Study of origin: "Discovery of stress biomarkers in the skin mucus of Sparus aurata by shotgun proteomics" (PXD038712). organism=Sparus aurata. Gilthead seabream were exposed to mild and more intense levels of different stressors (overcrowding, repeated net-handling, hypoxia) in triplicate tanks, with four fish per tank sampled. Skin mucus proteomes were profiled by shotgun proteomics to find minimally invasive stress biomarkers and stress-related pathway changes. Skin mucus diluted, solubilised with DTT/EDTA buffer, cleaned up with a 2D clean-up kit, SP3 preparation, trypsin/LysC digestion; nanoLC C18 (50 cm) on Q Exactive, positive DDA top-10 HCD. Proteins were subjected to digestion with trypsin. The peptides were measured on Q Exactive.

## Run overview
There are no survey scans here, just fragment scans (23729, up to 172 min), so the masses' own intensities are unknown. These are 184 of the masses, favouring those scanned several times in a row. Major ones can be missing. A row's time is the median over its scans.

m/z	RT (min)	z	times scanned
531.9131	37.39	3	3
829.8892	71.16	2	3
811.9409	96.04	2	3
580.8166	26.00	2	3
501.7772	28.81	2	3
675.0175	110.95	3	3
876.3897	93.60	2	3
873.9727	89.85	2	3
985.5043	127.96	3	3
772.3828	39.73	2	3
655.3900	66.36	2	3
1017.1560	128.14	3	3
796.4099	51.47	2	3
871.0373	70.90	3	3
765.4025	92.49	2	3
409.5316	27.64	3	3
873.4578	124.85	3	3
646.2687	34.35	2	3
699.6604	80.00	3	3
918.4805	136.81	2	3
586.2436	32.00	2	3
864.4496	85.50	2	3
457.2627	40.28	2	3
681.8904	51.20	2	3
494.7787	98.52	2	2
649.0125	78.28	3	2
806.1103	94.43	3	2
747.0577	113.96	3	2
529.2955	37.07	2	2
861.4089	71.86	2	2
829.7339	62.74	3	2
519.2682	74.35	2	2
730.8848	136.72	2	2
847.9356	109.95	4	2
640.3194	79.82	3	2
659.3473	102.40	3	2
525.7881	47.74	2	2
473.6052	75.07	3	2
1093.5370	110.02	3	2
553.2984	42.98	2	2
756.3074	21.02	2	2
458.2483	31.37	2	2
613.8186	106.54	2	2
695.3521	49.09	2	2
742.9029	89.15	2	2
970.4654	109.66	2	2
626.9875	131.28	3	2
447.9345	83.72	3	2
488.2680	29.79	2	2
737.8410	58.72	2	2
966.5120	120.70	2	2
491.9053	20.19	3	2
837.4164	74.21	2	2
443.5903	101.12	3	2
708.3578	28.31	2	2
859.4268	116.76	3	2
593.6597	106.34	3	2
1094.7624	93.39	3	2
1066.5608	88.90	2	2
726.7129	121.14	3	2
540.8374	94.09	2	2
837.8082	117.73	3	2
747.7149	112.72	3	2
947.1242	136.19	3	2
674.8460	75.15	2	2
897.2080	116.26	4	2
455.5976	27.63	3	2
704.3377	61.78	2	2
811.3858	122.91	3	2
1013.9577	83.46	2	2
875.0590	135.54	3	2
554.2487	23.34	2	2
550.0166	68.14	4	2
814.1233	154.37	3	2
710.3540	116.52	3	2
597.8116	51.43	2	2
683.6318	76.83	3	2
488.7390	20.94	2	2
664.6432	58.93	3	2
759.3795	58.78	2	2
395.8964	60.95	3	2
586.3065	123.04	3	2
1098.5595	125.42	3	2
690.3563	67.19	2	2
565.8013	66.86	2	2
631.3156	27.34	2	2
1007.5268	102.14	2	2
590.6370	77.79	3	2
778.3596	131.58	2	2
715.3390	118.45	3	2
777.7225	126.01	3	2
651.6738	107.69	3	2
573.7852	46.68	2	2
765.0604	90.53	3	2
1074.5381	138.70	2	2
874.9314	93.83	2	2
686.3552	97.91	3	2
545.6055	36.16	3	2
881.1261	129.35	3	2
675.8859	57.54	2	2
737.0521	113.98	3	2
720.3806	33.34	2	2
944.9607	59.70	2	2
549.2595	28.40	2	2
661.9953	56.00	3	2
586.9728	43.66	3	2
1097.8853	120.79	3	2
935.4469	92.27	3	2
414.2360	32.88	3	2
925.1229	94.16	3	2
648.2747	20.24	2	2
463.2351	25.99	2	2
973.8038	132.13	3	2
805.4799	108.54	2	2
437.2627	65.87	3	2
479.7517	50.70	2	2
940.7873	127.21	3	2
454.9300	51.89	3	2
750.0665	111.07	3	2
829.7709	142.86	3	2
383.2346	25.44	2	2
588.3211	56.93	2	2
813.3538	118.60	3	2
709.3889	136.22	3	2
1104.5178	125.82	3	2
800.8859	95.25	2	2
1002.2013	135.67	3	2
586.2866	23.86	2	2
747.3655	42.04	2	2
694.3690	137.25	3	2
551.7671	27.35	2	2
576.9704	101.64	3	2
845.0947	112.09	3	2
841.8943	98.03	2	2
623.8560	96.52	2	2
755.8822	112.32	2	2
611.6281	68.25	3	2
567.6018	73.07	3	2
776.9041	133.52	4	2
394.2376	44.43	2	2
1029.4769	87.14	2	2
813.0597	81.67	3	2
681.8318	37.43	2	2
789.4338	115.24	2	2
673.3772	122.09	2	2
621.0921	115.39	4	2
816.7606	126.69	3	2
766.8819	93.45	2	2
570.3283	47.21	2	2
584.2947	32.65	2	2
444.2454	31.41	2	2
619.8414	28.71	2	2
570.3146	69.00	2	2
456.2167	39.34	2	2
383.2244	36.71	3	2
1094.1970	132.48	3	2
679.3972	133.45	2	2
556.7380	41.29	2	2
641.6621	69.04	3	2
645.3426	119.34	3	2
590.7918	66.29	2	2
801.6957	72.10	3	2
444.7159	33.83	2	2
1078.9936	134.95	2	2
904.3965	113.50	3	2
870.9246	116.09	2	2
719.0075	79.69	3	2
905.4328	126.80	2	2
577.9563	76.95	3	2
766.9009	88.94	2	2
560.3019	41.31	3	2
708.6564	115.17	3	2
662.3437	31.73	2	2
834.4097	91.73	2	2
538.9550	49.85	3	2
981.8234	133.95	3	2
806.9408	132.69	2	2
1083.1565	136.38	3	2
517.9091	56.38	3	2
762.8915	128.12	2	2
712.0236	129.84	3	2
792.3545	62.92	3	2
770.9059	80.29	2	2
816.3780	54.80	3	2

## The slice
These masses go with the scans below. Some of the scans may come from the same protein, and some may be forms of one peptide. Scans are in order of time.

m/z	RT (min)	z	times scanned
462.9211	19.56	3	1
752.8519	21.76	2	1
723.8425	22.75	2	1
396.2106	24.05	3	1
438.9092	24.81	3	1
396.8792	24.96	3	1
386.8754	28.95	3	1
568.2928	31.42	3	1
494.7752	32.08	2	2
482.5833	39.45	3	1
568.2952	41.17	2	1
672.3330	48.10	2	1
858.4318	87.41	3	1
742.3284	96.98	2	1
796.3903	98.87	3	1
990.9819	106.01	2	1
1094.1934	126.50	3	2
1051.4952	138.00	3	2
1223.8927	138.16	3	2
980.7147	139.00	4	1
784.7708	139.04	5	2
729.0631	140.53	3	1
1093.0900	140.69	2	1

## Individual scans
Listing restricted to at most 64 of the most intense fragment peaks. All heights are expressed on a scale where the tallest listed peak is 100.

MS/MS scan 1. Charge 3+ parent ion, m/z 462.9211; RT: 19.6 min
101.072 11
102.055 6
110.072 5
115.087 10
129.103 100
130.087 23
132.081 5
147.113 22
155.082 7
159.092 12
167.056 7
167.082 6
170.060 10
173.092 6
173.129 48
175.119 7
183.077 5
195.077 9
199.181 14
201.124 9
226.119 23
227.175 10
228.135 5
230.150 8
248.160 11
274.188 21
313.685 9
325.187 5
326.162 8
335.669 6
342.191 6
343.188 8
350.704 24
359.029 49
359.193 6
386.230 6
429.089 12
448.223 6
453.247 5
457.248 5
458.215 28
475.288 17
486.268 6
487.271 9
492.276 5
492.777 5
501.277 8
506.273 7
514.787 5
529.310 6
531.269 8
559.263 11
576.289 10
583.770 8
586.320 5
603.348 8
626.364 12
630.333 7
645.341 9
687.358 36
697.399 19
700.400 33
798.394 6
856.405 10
Annotation:
ion	m/z
y1+	147.113
y2+	248.160
y4+	475.288
y5+	603.348
y6+	700.400
y6++	350.704
b2+	343.188
b3+	458.215
b4+	559.263
b5+	687.358
b8++	506.273
y1-H2O+	129.103
y1-NH3+	130.087
y2-H2O+	230.150
y3-NH3+	359.193
y5-NH3+	586.320
y6-NH3++	342.191
b2-NH3+	326.162
b5-NH3++	335.669
b7-NH3++	448.223
a4+	531.269
prec-NH3+++	457.248
internal PQV	325.187
internal PQVQ	453.247
internal RDTK	501.277
imm(Q)	101.072
imm(W)	159.092
Peptide candidates: {"WRDTKPQVQTK": "high"}
Source protein: Periplakin (PPL, A0A671V0I1)

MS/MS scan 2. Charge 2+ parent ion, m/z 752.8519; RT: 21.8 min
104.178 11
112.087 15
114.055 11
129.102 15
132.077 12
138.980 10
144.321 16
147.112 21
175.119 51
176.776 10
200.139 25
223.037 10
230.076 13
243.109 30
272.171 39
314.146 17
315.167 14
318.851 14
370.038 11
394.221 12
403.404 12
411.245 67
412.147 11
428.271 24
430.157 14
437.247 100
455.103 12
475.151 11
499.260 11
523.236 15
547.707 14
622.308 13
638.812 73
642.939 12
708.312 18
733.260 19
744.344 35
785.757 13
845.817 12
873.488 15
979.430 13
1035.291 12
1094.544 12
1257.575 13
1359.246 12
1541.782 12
Annotation:
ion	m/z
y1+	175.119
y3+	428.271
y8+	873.488
y8++	437.247
y12++	638.812
b1+	114.055
b4+	430.157
b7+	733.260
y3-NH3+	411.245
b4-H2O+	412.147
prec-NH3++	744.344
internal DN	230.076
imm(R-NH3)	112.087
Peptide candidates: {"(ac)-ADNSSDTSSAVPRR": "high"}
Source protein: Potassium channel tetramerization domain containing 5 (KCTD5, A0A671W5T2)

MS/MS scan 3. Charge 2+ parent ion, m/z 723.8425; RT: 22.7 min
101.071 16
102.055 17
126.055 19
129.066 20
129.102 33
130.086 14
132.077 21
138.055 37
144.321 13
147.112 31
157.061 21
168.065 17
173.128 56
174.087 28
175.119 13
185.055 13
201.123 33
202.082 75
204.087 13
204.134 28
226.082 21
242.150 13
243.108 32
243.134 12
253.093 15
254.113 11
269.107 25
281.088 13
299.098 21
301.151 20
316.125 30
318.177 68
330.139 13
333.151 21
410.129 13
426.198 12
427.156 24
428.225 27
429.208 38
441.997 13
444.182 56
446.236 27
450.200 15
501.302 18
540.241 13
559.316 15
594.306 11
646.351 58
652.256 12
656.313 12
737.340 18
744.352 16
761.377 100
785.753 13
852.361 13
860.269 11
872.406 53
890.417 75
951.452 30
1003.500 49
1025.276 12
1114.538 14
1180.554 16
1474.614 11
Annotation:
ion	m/z
y1+	147.112
y2+	204.134
y3+	318.177
y4+	446.236
y5+	559.316
y6+	646.351
y7+	761.377
y8+	890.417
y9+	1003.500
b2+	202.082
b3+	316.125
b4+	444.182
y1-H2O+	129.102
y1-NH3+	130.086
y3-NH3+	301.151
y4-H2O+	428.225
y4-NH3+	429.208
y7-NH3+	744.352
y8-H2O+	872.406
y10-NH3+	1114.538
b2-NH3+	185.055
b3-NH3+	299.098
b4-NH3+	427.156
b5-NH3+	540.241
a2+	174.087
internal SI-CO	173.128
internal SI	201.123
internal QL	242.150
internal NQ	243.108
internal LE	243.134
internal SNQ	330.139
imm(Q)	101.071
imm(E)	102.055
Peptide candidates: {"NSNQLEN(deam)SIQNGK": "high"}
Source protein: Periplakin (PPL, A0A671V0I1)

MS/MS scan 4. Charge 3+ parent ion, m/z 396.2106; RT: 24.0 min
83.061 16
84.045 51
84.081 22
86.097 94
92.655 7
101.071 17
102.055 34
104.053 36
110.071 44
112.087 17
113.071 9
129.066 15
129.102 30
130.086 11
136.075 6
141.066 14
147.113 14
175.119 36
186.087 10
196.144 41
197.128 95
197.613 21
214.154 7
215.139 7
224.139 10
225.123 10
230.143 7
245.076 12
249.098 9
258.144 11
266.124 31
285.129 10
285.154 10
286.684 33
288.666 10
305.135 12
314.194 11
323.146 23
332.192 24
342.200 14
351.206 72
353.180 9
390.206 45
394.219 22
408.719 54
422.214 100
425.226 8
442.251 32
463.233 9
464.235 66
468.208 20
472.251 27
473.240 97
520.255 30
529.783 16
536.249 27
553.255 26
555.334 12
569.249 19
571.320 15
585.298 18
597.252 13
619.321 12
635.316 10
Annotation:
ion	m/z
y1+	175.119
y3++	230.143
y4++	286.684
y5++	351.206
y6++	408.719
y7++	473.240
y8++	529.783
y2-NH3+	314.194
y3-NH3+	442.251
y4-NH3+	555.334
y5-H2O++	342.200
y7-H2O++	464.235
b2-H2O+	224.139
b2-NH3+	225.123
b3-H2O+	353.180
b4-H2O+	468.208
b5-H2O+	597.252
a1+	101.071
a2+	214.154
prec-H2O+++	390.206
internal ED	245.076
imm(E-H2O)	84.045
imm(L/I)	86.097
imm(E)	102.055
imm(R-NH3)	112.087
Peptide candidates: {"QLEDEIQRR": "high"}
Source protein: Periplakin (PPL, A0A671V0I1)

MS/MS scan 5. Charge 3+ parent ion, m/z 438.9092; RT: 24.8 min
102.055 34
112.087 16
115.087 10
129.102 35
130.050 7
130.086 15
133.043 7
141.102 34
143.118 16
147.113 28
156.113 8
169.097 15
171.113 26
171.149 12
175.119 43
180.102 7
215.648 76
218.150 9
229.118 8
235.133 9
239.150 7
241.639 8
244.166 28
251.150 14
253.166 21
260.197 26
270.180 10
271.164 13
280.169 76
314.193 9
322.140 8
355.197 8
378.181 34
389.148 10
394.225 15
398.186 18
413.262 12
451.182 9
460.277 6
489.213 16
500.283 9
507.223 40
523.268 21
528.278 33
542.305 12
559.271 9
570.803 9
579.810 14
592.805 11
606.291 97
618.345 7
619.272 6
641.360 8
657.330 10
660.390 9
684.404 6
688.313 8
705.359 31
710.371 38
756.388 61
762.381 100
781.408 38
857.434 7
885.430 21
Annotation:
ion	m/z
y1+	175.119
y3++	215.648
y4++	280.169
y6++	394.225
y8++	523.268
b4+	528.278
b5+	641.360
b6+	756.388
b7+	885.430
b9++	570.803
y2-NH3+	314.193
y3-NH3+	413.262
y4-NH3+	542.305
y4-H2O++	271.164
y5-NH3+	657.330
y9-NH3++	592.805
b2-NH3+	253.166
a4+	500.283
a7+	857.434
imm(E)	102.055
imm(R-NH3)	112.087
Peptide candidates: {"LREELDEVRR": "high"}
Source protein: Periplakin (PPL, A0A671V0I1)

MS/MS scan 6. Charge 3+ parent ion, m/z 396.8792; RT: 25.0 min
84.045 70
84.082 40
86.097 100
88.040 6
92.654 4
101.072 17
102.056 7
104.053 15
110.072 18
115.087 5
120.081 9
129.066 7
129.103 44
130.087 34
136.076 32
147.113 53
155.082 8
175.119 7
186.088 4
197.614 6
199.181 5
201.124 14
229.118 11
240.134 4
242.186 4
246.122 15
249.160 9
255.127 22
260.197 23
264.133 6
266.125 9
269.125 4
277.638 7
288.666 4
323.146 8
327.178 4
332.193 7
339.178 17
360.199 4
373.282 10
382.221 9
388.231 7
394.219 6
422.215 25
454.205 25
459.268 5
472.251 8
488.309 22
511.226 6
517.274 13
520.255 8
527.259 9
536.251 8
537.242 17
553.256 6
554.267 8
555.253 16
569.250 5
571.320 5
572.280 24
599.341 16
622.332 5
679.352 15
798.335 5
Annotation:
ion	m/z
y1+	147.113
y2+	260.197
y3+	373.282
y4+	488.309
y1-H2O+	129.103
y1-NH3+	130.087
y2-H2O+	242.186
y5-NH3+	599.341
b3-H2O+	339.178
b4-H2O+	454.205
b5-H2O+	555.253
b7-H2O+	798.335
a1+	102.056
imm(E-H2O)	84.045
imm(K-NH3)	84.082
imm(L/I)	86.097
imm(D)	88.040
imm(Q)	101.072
Peptide candidates: {"EARDTQDLLK": "fairly high"}
Source protein: Periplakin (PPL, A0A671V0I1)

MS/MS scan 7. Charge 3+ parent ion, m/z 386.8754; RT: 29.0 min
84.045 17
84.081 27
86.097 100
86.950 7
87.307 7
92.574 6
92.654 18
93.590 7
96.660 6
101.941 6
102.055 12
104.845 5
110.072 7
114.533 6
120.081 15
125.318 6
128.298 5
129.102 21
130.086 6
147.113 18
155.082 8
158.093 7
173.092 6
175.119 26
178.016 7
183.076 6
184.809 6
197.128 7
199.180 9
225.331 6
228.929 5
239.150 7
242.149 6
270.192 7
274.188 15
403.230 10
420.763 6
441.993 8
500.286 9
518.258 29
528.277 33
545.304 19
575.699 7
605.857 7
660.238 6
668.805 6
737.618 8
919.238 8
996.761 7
Annotation:
ion	m/z
y1+	175.119
y2+	274.188
y3+	403.230
y4+	518.258
b2+	270.192
b4+	528.277
y1-NH3+	158.093
a4+	500.286
imm(E-H2O)	84.045
imm(L/I)	86.097
imm(E)	102.055
Peptide candidates: {"LREELDEVR": "high"}
Source protein: Periplakin (PPL, A0A671V0I1)

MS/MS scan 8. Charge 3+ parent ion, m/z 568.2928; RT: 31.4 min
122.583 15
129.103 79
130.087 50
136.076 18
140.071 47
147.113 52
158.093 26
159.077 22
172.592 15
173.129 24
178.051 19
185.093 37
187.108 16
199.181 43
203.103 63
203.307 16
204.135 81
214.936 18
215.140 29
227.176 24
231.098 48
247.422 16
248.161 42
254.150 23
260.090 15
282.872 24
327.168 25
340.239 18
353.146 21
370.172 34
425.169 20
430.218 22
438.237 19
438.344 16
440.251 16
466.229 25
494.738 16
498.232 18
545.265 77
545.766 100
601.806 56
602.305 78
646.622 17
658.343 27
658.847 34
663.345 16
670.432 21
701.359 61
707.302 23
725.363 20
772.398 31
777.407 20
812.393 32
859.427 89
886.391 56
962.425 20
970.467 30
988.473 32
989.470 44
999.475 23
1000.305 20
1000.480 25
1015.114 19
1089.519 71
Annotation:
ion	m/z
y1+	147.113
y2+	204.135
y6+	701.359
y7+	772.398
y8+	859.427
y8++	430.218
y9+	988.473
y9++	494.738
y10+	1089.519
y10++	545.265
y11++	601.806
y12++	658.343
b2+	231.098
y1-H2O+	129.103
y1-NH3+	130.087
y2-NH3+	187.108
y9-H2O+	970.467
b3-NH3+	370.172
a2+	203.103
internal PRED	498.232
y10++ M+1	545.766
y11++ M+1	602.305
y12++ M+1	658.847
y9+ M+1	989.470
Peptide candidates: {"ETRLITESAPREDGK with an M+1 precursor": "fairly high"}
Source protein: Periplakin (PPL, A0A671V0I1)

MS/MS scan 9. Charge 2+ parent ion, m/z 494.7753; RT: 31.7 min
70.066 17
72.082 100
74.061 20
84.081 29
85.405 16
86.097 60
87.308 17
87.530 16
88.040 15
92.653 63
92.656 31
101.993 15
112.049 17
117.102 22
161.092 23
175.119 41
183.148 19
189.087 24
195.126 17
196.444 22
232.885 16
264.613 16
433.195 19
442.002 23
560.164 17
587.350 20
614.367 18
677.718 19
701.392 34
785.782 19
Annotation:
ion	m/z
y1+	175.119
y5+	587.350
y6+	701.392
b2+	189.087
a1+	74.061
a2+	161.092
imm(V)	72.082
imm(L/I)	86.097
Peptide candidates: {"TSVNAELVR": "high"}
Source protein: Ubiquitin-like modifier-activating enzyme 6 (UBA6, A0A671UDF8)

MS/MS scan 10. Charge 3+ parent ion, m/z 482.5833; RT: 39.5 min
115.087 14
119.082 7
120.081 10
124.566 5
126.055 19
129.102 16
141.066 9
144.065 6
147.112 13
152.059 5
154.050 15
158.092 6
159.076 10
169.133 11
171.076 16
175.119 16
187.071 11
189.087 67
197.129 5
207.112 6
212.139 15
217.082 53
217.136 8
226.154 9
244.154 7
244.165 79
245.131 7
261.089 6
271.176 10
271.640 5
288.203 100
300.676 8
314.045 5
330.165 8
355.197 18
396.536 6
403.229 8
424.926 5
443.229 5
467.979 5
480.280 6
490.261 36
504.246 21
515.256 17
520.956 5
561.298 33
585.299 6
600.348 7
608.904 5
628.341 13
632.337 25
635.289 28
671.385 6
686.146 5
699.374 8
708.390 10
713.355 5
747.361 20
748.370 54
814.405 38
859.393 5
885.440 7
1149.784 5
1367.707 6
Annotation:
ion	m/z
y1+	175.119
y2+	288.203
y3+	403.229
y4+	490.261
y5+	561.298
y6+	632.337
y7+	747.361
b4+	515.256
b5+	628.341
b6+	699.374
b7+	814.405
b8+	885.440
b8++	443.229
y1-NH3+	158.092
y2-NH3+	271.176
a5+	600.348
a6+	671.385
Peptide candidates: {"TQRELADAASDLR": "high"}
Source protein: Periplakin (PPL, A0A671V0I1)
Probable second peptide in the scan: SELMMEPK (2+), giving y1+ 147.112, b2+ 217.082, y2+ 244.165, b3+ 330.165, y4+ 504.246, y5+ 635.289, y6+ 748.370

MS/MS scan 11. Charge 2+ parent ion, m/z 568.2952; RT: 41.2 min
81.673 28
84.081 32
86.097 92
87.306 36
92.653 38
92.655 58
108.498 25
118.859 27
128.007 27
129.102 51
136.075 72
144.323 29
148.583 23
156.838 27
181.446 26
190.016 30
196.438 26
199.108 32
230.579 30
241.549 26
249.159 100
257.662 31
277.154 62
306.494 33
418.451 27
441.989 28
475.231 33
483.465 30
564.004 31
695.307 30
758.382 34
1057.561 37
Annotation:
ion	m/z
y4+	475.231
y7+	758.382
b2+	277.154
y1-H2O+	129.102
a2+	249.159
imm(K-NH3)	84.081
imm(L/I)	86.097
imm(Y)	136.075
Peptide candidates: {"LYTPSVC(cam)PAK": "fairly high"}
Source protein: non-specific serine/threonine protein kinase (zmp:0000000881, A0A671Y3S1)

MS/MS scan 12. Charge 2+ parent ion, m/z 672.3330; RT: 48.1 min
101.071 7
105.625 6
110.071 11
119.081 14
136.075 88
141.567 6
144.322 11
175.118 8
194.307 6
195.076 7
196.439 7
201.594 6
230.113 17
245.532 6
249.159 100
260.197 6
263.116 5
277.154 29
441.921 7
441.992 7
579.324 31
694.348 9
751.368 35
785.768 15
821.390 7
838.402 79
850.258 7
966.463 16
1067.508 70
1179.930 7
Annotation:
ion	m/z
y1+	175.118
y4+	579.324
y5+	694.348
y6+	751.368
y7+	838.402
y8+	966.463
y9+	1067.508
b2+	277.154
a2+	249.159
internal TQ	230.113
imm(Q)	101.071
imm(Y)	136.075
Peptide candidates: {"YITQSGDYQLR": "high"}
Source protein: AP-1 complex subunit mu-2 (AP1M2, A0A671YQC3)

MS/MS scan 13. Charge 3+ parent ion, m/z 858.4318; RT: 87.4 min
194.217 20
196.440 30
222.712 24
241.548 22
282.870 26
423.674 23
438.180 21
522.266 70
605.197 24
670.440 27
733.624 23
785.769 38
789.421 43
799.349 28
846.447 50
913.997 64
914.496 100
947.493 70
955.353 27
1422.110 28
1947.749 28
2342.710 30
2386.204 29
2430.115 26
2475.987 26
Annotation:
ion	m/z
y4+	522.266
y7+	789.421
y8+	846.447
y9+	947.493
y17++	913.997
y17++ M+1	914.496
Peptide candidates: {"TTQWDDPRLQNSAITGPAVPYSR": "low"}
Source protein: HECT-type E3 ubiquitin transferase (NEDD4, A0A671YN95), if the peptide is right

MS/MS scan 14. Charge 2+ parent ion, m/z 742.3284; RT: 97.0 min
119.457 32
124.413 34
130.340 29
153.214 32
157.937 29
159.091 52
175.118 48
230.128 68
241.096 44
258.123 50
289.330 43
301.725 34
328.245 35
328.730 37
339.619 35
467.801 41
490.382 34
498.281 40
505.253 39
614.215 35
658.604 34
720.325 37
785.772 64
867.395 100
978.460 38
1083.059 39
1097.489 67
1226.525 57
Annotation:
ion	m/z
y1+	175.118
y5+	720.325
y6+	867.395
y8+	1097.489
y9+	1226.525
b2+	258.123
a2+	230.128
imm(W)	159.091
Peptide candidates: {"WAETEFEETWR": "high"}
Source protein: Calpain-2 catalytic subunit (LOC115597147, A0A671YMV5)

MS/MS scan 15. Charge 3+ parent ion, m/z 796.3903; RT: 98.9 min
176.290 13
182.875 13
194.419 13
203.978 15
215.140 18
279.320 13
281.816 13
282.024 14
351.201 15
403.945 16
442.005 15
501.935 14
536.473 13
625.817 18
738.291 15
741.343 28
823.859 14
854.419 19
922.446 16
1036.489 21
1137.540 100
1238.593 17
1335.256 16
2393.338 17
Annotation:
ion	m/z
y6+	741.343
y7+	854.419
y10+	1137.540
y11+	1238.593
b7+	922.446
b8+	1036.489
b10++	625.817
internal LT	215.140
Peptide candidates: {"YSRLEIC(cam)NLTPDALTSNEYK": "fairly high"}
Source protein: Calpain-2 catalytic subunit (LOC115597147, A0A671YMV5)

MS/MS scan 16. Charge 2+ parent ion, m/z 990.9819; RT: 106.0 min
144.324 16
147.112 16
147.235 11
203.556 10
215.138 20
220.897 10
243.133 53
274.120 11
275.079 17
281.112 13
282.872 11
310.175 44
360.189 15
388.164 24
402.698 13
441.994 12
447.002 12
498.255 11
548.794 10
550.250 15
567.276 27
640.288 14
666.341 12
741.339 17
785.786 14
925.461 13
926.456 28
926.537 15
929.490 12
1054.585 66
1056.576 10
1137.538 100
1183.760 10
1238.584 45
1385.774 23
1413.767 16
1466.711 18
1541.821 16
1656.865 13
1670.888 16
Relative to scan 15, this peptide measures about 406.20 Da lighter. The peaks in common include scan 15's y6+, y10+ and y11+.
Annotation:
ion	m/z
y1+	147.112
y2+	310.175
y5+	640.288
y6+	741.339
y8+	925.461
y10+	1137.538
y11+	1238.584
b2+	243.133
a2+	215.138
internal IC(cam)N	388.164
internal PDALT	498.255
Peptide candidates: {"LEIC(cam)NLTPDALTSNEYK": "high"}
Source protein: Calpain-2 catalytic subunit (LOC115597147, A0A671YMV5)

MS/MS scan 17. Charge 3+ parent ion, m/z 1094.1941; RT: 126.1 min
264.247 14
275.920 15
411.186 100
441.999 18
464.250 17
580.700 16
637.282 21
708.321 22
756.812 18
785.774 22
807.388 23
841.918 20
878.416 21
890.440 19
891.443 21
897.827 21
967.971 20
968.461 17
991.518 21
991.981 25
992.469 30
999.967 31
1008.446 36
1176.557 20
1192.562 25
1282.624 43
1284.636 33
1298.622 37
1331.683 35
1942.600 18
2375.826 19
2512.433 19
Annotation:
ion	m/z
y6+	708.321
y9+	1008.446
y11+	1192.562
y19++	999.967
b4+	464.250
b8+	891.443
b11+	1282.624
y19-CH4SO++	967.971
internal PPTD	411.186
internal PPTDPE	637.282
Peptide candidates: {"KYTAPAVC(cam)FMIPPTDPEAVAIADNM(ox)ASQQK": "low"}
Source protein: Periplakin (PPL, A0A671V0I1), if the peptide is right

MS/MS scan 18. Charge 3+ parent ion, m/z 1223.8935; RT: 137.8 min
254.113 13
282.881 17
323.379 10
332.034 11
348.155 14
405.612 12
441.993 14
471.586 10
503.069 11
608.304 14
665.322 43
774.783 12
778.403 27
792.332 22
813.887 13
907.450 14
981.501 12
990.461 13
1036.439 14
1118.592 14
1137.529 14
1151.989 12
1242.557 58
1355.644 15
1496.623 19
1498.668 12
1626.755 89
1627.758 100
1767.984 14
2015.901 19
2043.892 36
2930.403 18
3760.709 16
Annotation:
ion	m/z
y5+	608.304
y6+	665.322
y7+	778.403
y8+	907.450
y11+	1242.557
y12+	1355.644
y15+	1626.755
y15++	813.887
b9+	990.461
b10+	1137.529
b13+	1496.623
b14++	792.332
b18+	2043.892
a18+	2015.901
internal FEA	348.155
y15+ M+1	1627.758
Peptide candidates: {"SSC(cam)LESGRLFEDDSFEALPSSLGYDELGPNSYK": "fairly high"}
Source protein: Calpain-2 catalytic subunit (LOC115597147, A0A671YMV5)

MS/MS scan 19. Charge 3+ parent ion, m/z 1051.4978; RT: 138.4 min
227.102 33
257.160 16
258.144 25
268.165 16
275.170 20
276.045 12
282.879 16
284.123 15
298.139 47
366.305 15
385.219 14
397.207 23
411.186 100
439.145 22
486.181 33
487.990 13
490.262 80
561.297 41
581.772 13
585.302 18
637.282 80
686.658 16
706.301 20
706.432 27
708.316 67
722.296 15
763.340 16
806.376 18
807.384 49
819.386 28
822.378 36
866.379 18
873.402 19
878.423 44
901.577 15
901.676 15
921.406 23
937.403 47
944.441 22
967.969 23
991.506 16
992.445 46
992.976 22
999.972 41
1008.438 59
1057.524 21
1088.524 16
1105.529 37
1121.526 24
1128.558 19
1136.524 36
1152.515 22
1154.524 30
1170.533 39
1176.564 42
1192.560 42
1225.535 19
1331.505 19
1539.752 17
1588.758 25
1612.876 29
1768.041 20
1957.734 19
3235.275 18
Annotation:
ion	m/z
y2+	275.170
y4+	490.262
y5+	561.297
y7+	822.378
y8+	937.403
y9+	1008.438
y10+	1121.526
y11+	1192.560
y15+	1588.758
y19++	999.972
b7+	763.340
b10+	1154.524
y2-H2O+	257.160
y2-NH3+	258.144
y3-H2O+	385.219
y8-CH4SO+	873.402
y9-CH4SO+	944.441
y10-CH4SO+	1057.524
y11-CH4SO+	1128.558
y19-CH4SO++	967.969
b6-H2O+	585.302
b10-H2O+	1136.524
internal PAV	268.165
internal PEA	298.139
internal PEAV	397.207
internal PPTD	411.186
internal C(cam)FM	439.145
internal PPTDPE	637.282
internal PAVC(cam)FM	706.301
Peptide candidates: {"YTAPAVC(cam)FMIPPTDPEAVAIADNM(ox)ASQQK": "fairly high"}
Source protein: Periplakin (PPL, A0A671V0I1)

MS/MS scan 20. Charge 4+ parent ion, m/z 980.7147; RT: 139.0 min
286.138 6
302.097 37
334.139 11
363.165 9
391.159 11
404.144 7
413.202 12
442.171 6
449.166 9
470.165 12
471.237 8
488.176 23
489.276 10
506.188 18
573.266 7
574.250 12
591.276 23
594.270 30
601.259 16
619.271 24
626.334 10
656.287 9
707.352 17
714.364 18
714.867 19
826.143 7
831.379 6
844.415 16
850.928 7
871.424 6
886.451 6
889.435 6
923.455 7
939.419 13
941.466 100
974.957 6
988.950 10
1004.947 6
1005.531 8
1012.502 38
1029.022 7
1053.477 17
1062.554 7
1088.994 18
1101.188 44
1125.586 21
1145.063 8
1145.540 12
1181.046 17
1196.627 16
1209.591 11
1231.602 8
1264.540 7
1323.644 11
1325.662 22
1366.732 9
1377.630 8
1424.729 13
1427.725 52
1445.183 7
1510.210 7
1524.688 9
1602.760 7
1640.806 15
Annotation:
ion	m/z
y6+	594.270
y7+	707.352
y8+	844.415
y9+	941.466
y9++	471.237
y10+	1012.502
y11+	1125.586
y12+	1196.627
y13+	1325.662
y14+	1424.729
y16+	1640.806
y17++	889.435
y21++	1145.063
y22++	1209.591
y24++	1323.644
y26++	1445.183
y29++	1602.760
y30+++	1101.188
b4+	391.159
b5+	506.188
b6+	619.271
y9-H2O+	923.455
b5-H2O+	488.176
b6-H2O+	601.259
a4+	363.165
a6+	591.276
internal GED	302.097
internal FGE	334.139
internal DLPS	413.202
internal FGED	449.166
internal PSVENE	656.287
Peptide candidates: {"GFGEDLPSVENEVEEHNIFHSEVEALAPHISTSGDK": "high"}
Source protein: Periplakin (PPL, A0A671V0I1)

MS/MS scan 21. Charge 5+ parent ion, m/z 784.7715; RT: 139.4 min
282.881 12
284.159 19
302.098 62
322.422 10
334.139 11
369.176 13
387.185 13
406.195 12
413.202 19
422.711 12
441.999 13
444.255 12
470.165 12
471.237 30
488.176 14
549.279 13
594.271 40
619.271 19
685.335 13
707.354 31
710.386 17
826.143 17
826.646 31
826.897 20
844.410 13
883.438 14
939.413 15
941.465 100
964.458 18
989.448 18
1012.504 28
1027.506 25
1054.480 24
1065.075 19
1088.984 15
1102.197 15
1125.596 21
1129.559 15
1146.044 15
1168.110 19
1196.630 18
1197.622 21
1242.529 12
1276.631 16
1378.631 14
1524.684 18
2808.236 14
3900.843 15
The same neutral mass as scan 20, at another charge and at about the same time. The peaks in common include scan 20's y6+, y7+, y8+, y9+, y9++, y10+, y11+ and y12+.
Annotation:
ion	m/z
y4+	406.195
y6+	594.271
y7+	707.354
y8+	844.410
y8++	422.711
y9+	941.465
y9++	471.237
y10+	1012.504
y11+	1125.596
y12+	1196.630
b6+	619.271
b5-H2O+	488.176
b18-H2O++	989.448
internal PSV	284.159
internal GED	302.098
internal FGE	334.139
internal DLPS	413.202
Peptide candidates: {"GFGEDLPSVENEVEEHNIFHSEVEALAPHISTSGDK": "fairly high"}
Source protein: Periplakin (PPL, A0A671V0I1)

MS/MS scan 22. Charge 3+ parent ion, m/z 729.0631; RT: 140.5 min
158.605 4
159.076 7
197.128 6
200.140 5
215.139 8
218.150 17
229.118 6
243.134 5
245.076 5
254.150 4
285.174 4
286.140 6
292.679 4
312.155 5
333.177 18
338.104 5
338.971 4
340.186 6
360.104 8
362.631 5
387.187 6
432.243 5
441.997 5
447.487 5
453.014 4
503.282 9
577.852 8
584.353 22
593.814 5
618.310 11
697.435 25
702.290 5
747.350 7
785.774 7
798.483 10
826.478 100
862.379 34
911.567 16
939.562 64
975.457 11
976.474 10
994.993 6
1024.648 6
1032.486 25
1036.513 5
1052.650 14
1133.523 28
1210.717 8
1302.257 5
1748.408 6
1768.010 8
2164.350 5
Annotation:
ion	m/z
y2+	218.150
y3+	333.177
y4+	432.243
y5+	503.282
y6+	618.310
y7+	747.350
y8+	862.379
y9+	975.457
y10+	1032.486
y11+	1133.523
b5+	584.353
b5++	292.679
b6+	697.435
b7+	826.478
b8+	939.562
b9+	1052.650
b11+	1210.717
y2-H2O+	200.140
a7+	798.483
a8+	911.567
a9+	1024.648
internal TG	159.076
internal LT-H2O	197.128
internal LT	215.139
internal LD	229.118
internal LE	243.134
internal DE	245.076
internal GLD	286.140
internal DED	360.104
internal TGLD	387.187
Peptide candidates: {"RILNSLELLTGLDEDAVDAK": "high"}
Source protein: Periplakin (PPL, A0A671V0I1)

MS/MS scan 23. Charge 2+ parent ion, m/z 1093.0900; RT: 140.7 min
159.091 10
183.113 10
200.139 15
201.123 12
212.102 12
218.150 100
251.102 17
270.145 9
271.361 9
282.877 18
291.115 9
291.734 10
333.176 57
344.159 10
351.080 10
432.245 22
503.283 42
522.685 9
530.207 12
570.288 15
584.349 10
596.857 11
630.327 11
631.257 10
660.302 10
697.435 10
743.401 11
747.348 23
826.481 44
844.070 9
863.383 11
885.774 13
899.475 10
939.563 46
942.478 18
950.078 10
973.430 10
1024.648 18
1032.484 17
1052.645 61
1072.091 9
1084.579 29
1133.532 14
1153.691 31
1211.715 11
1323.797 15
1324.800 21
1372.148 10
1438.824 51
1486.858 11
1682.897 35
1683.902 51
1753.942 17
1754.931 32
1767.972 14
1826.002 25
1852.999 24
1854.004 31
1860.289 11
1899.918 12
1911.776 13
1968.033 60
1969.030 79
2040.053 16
The same neutral mass as scan 22, in a different charge state and at about the same time. The peaks in common include that scan's b9+, y2+, y3+, y4+, y5+, y7+, y10+ and y11+.
Annotation:
ion	m/z
y2+	218.150
y3+	333.176
y4+	432.245
y5+	503.283
y7+	747.348
y10+	1032.484
y11+	1133.532
b5+	584.349
b6+	697.435
b7+	826.481
b8+	939.563
b9+	1052.645
b10+	1153.691
b12+	1323.797
b13+	1438.824
b15+	1682.897
b16+	1753.942
b17+	1852.999
b18+	1968.033
y2-H2O+	200.139
y2-NH3+	201.123
b11-H2O++	596.857
a9+	1024.648
prec-NH3++	1084.579
b12+ M+1	1324.800
b15+ M+1	1683.902
b16+ M+1	1754.931
b17+ M+1	1854.004
b18+ M+1	1969.030
Peptide candidates: {"RILNSLELLTGLDEDAVDAK": "high"}
Source protein: Periplakin (PPL, A0A671V0I1)

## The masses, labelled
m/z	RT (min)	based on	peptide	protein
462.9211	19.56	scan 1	WRDTKPQVQTK	PPL
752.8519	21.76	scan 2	(ac)-ADNSSDTSSAVPRR	KCTD5
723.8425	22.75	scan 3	NSNQLEN(deam)SIQNGK	PPL
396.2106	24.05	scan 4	QLEDEIQRR	PPL
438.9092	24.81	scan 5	LREELDEVRR	PPL
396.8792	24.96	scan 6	EARDTQDLLK	PPL
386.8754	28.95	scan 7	LREELDEVR	PPL
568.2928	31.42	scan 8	ETRLITESAPREDGK with an M+1 precursor	PPL
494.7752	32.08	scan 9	TSVNAELVR	UBA6
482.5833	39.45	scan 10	TQRELADAASDLR	PPL
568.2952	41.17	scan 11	LYTPSVC(cam)PAK	non-specific serine/threonine protein kinase (A0A671Y3S1)
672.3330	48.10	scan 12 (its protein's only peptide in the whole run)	YITQSGDYQLR	AP1M2 (rests on one peptide)
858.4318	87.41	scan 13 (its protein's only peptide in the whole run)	TTQWDDPRLQNSAITGPAVPYSR (uncertain)	NEDD4, if the peptide is right (rests on one peptide)
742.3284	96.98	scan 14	WAETEFEETWR	Calpain-2 catalytic subunit (A0A671YMV5)
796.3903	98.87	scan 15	YSRLEIC(cam)NLTPDALTSNEYK	Calpain-2 catalytic subunit (A0A671YMV5)
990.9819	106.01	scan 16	LEIC(cam)NLTPDALTSNEYK	Calpain-2 catalytic subunit (A0A671YMV5)
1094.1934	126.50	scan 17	KYTAPAVC(cam)FMIPPTDPEAVAIADNM(ox)ASQQK (uncertain)	PPL, if the peptide is right
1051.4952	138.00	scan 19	YTAPAVC(cam)FMIPPTDPEAVAIADNM(ox)ASQQK	PPL
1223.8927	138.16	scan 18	SSC(cam)LESGRLFEDDSFEALPSSLGYDELGPNSYK	Calpain-2 catalytic subunit (A0A671YMV5)
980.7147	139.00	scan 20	GFGEDLPSVENEVEEHNIFHSEVEALAPHISTSGDK	PPL
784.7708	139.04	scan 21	GFGEDLPSVENEVEEHNIFHSEVEALAPHISTSGDK	PPL
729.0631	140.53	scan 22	RILNSLELLTGLDEDAVDAK	PPL
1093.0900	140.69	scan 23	RILNSLELLTGLDEDAVDAK	PPL

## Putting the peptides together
- Scans 1, 3, 4, 5, 6, 7, 8, 10, 19, 20, 21, 22 and 23: 11 peptides of Periplakin (PPL, A0A671V0I1). These scans cover residues 70-89, 149-184, 324-333, 439-467, 613-625, 651-663, 899-907, 1014-1023, 1280-1290 and 1594-1608 of its 1758 residues. Scan 17 may belong here too.
- Scans 14, 15, 16 and 18: 4 peptides of Calpain-2 catalytic subunit (LOC115597147, A0A671YMV5). These scans cover residues 37-69, 335-354 and 356-366 of its 700 residues.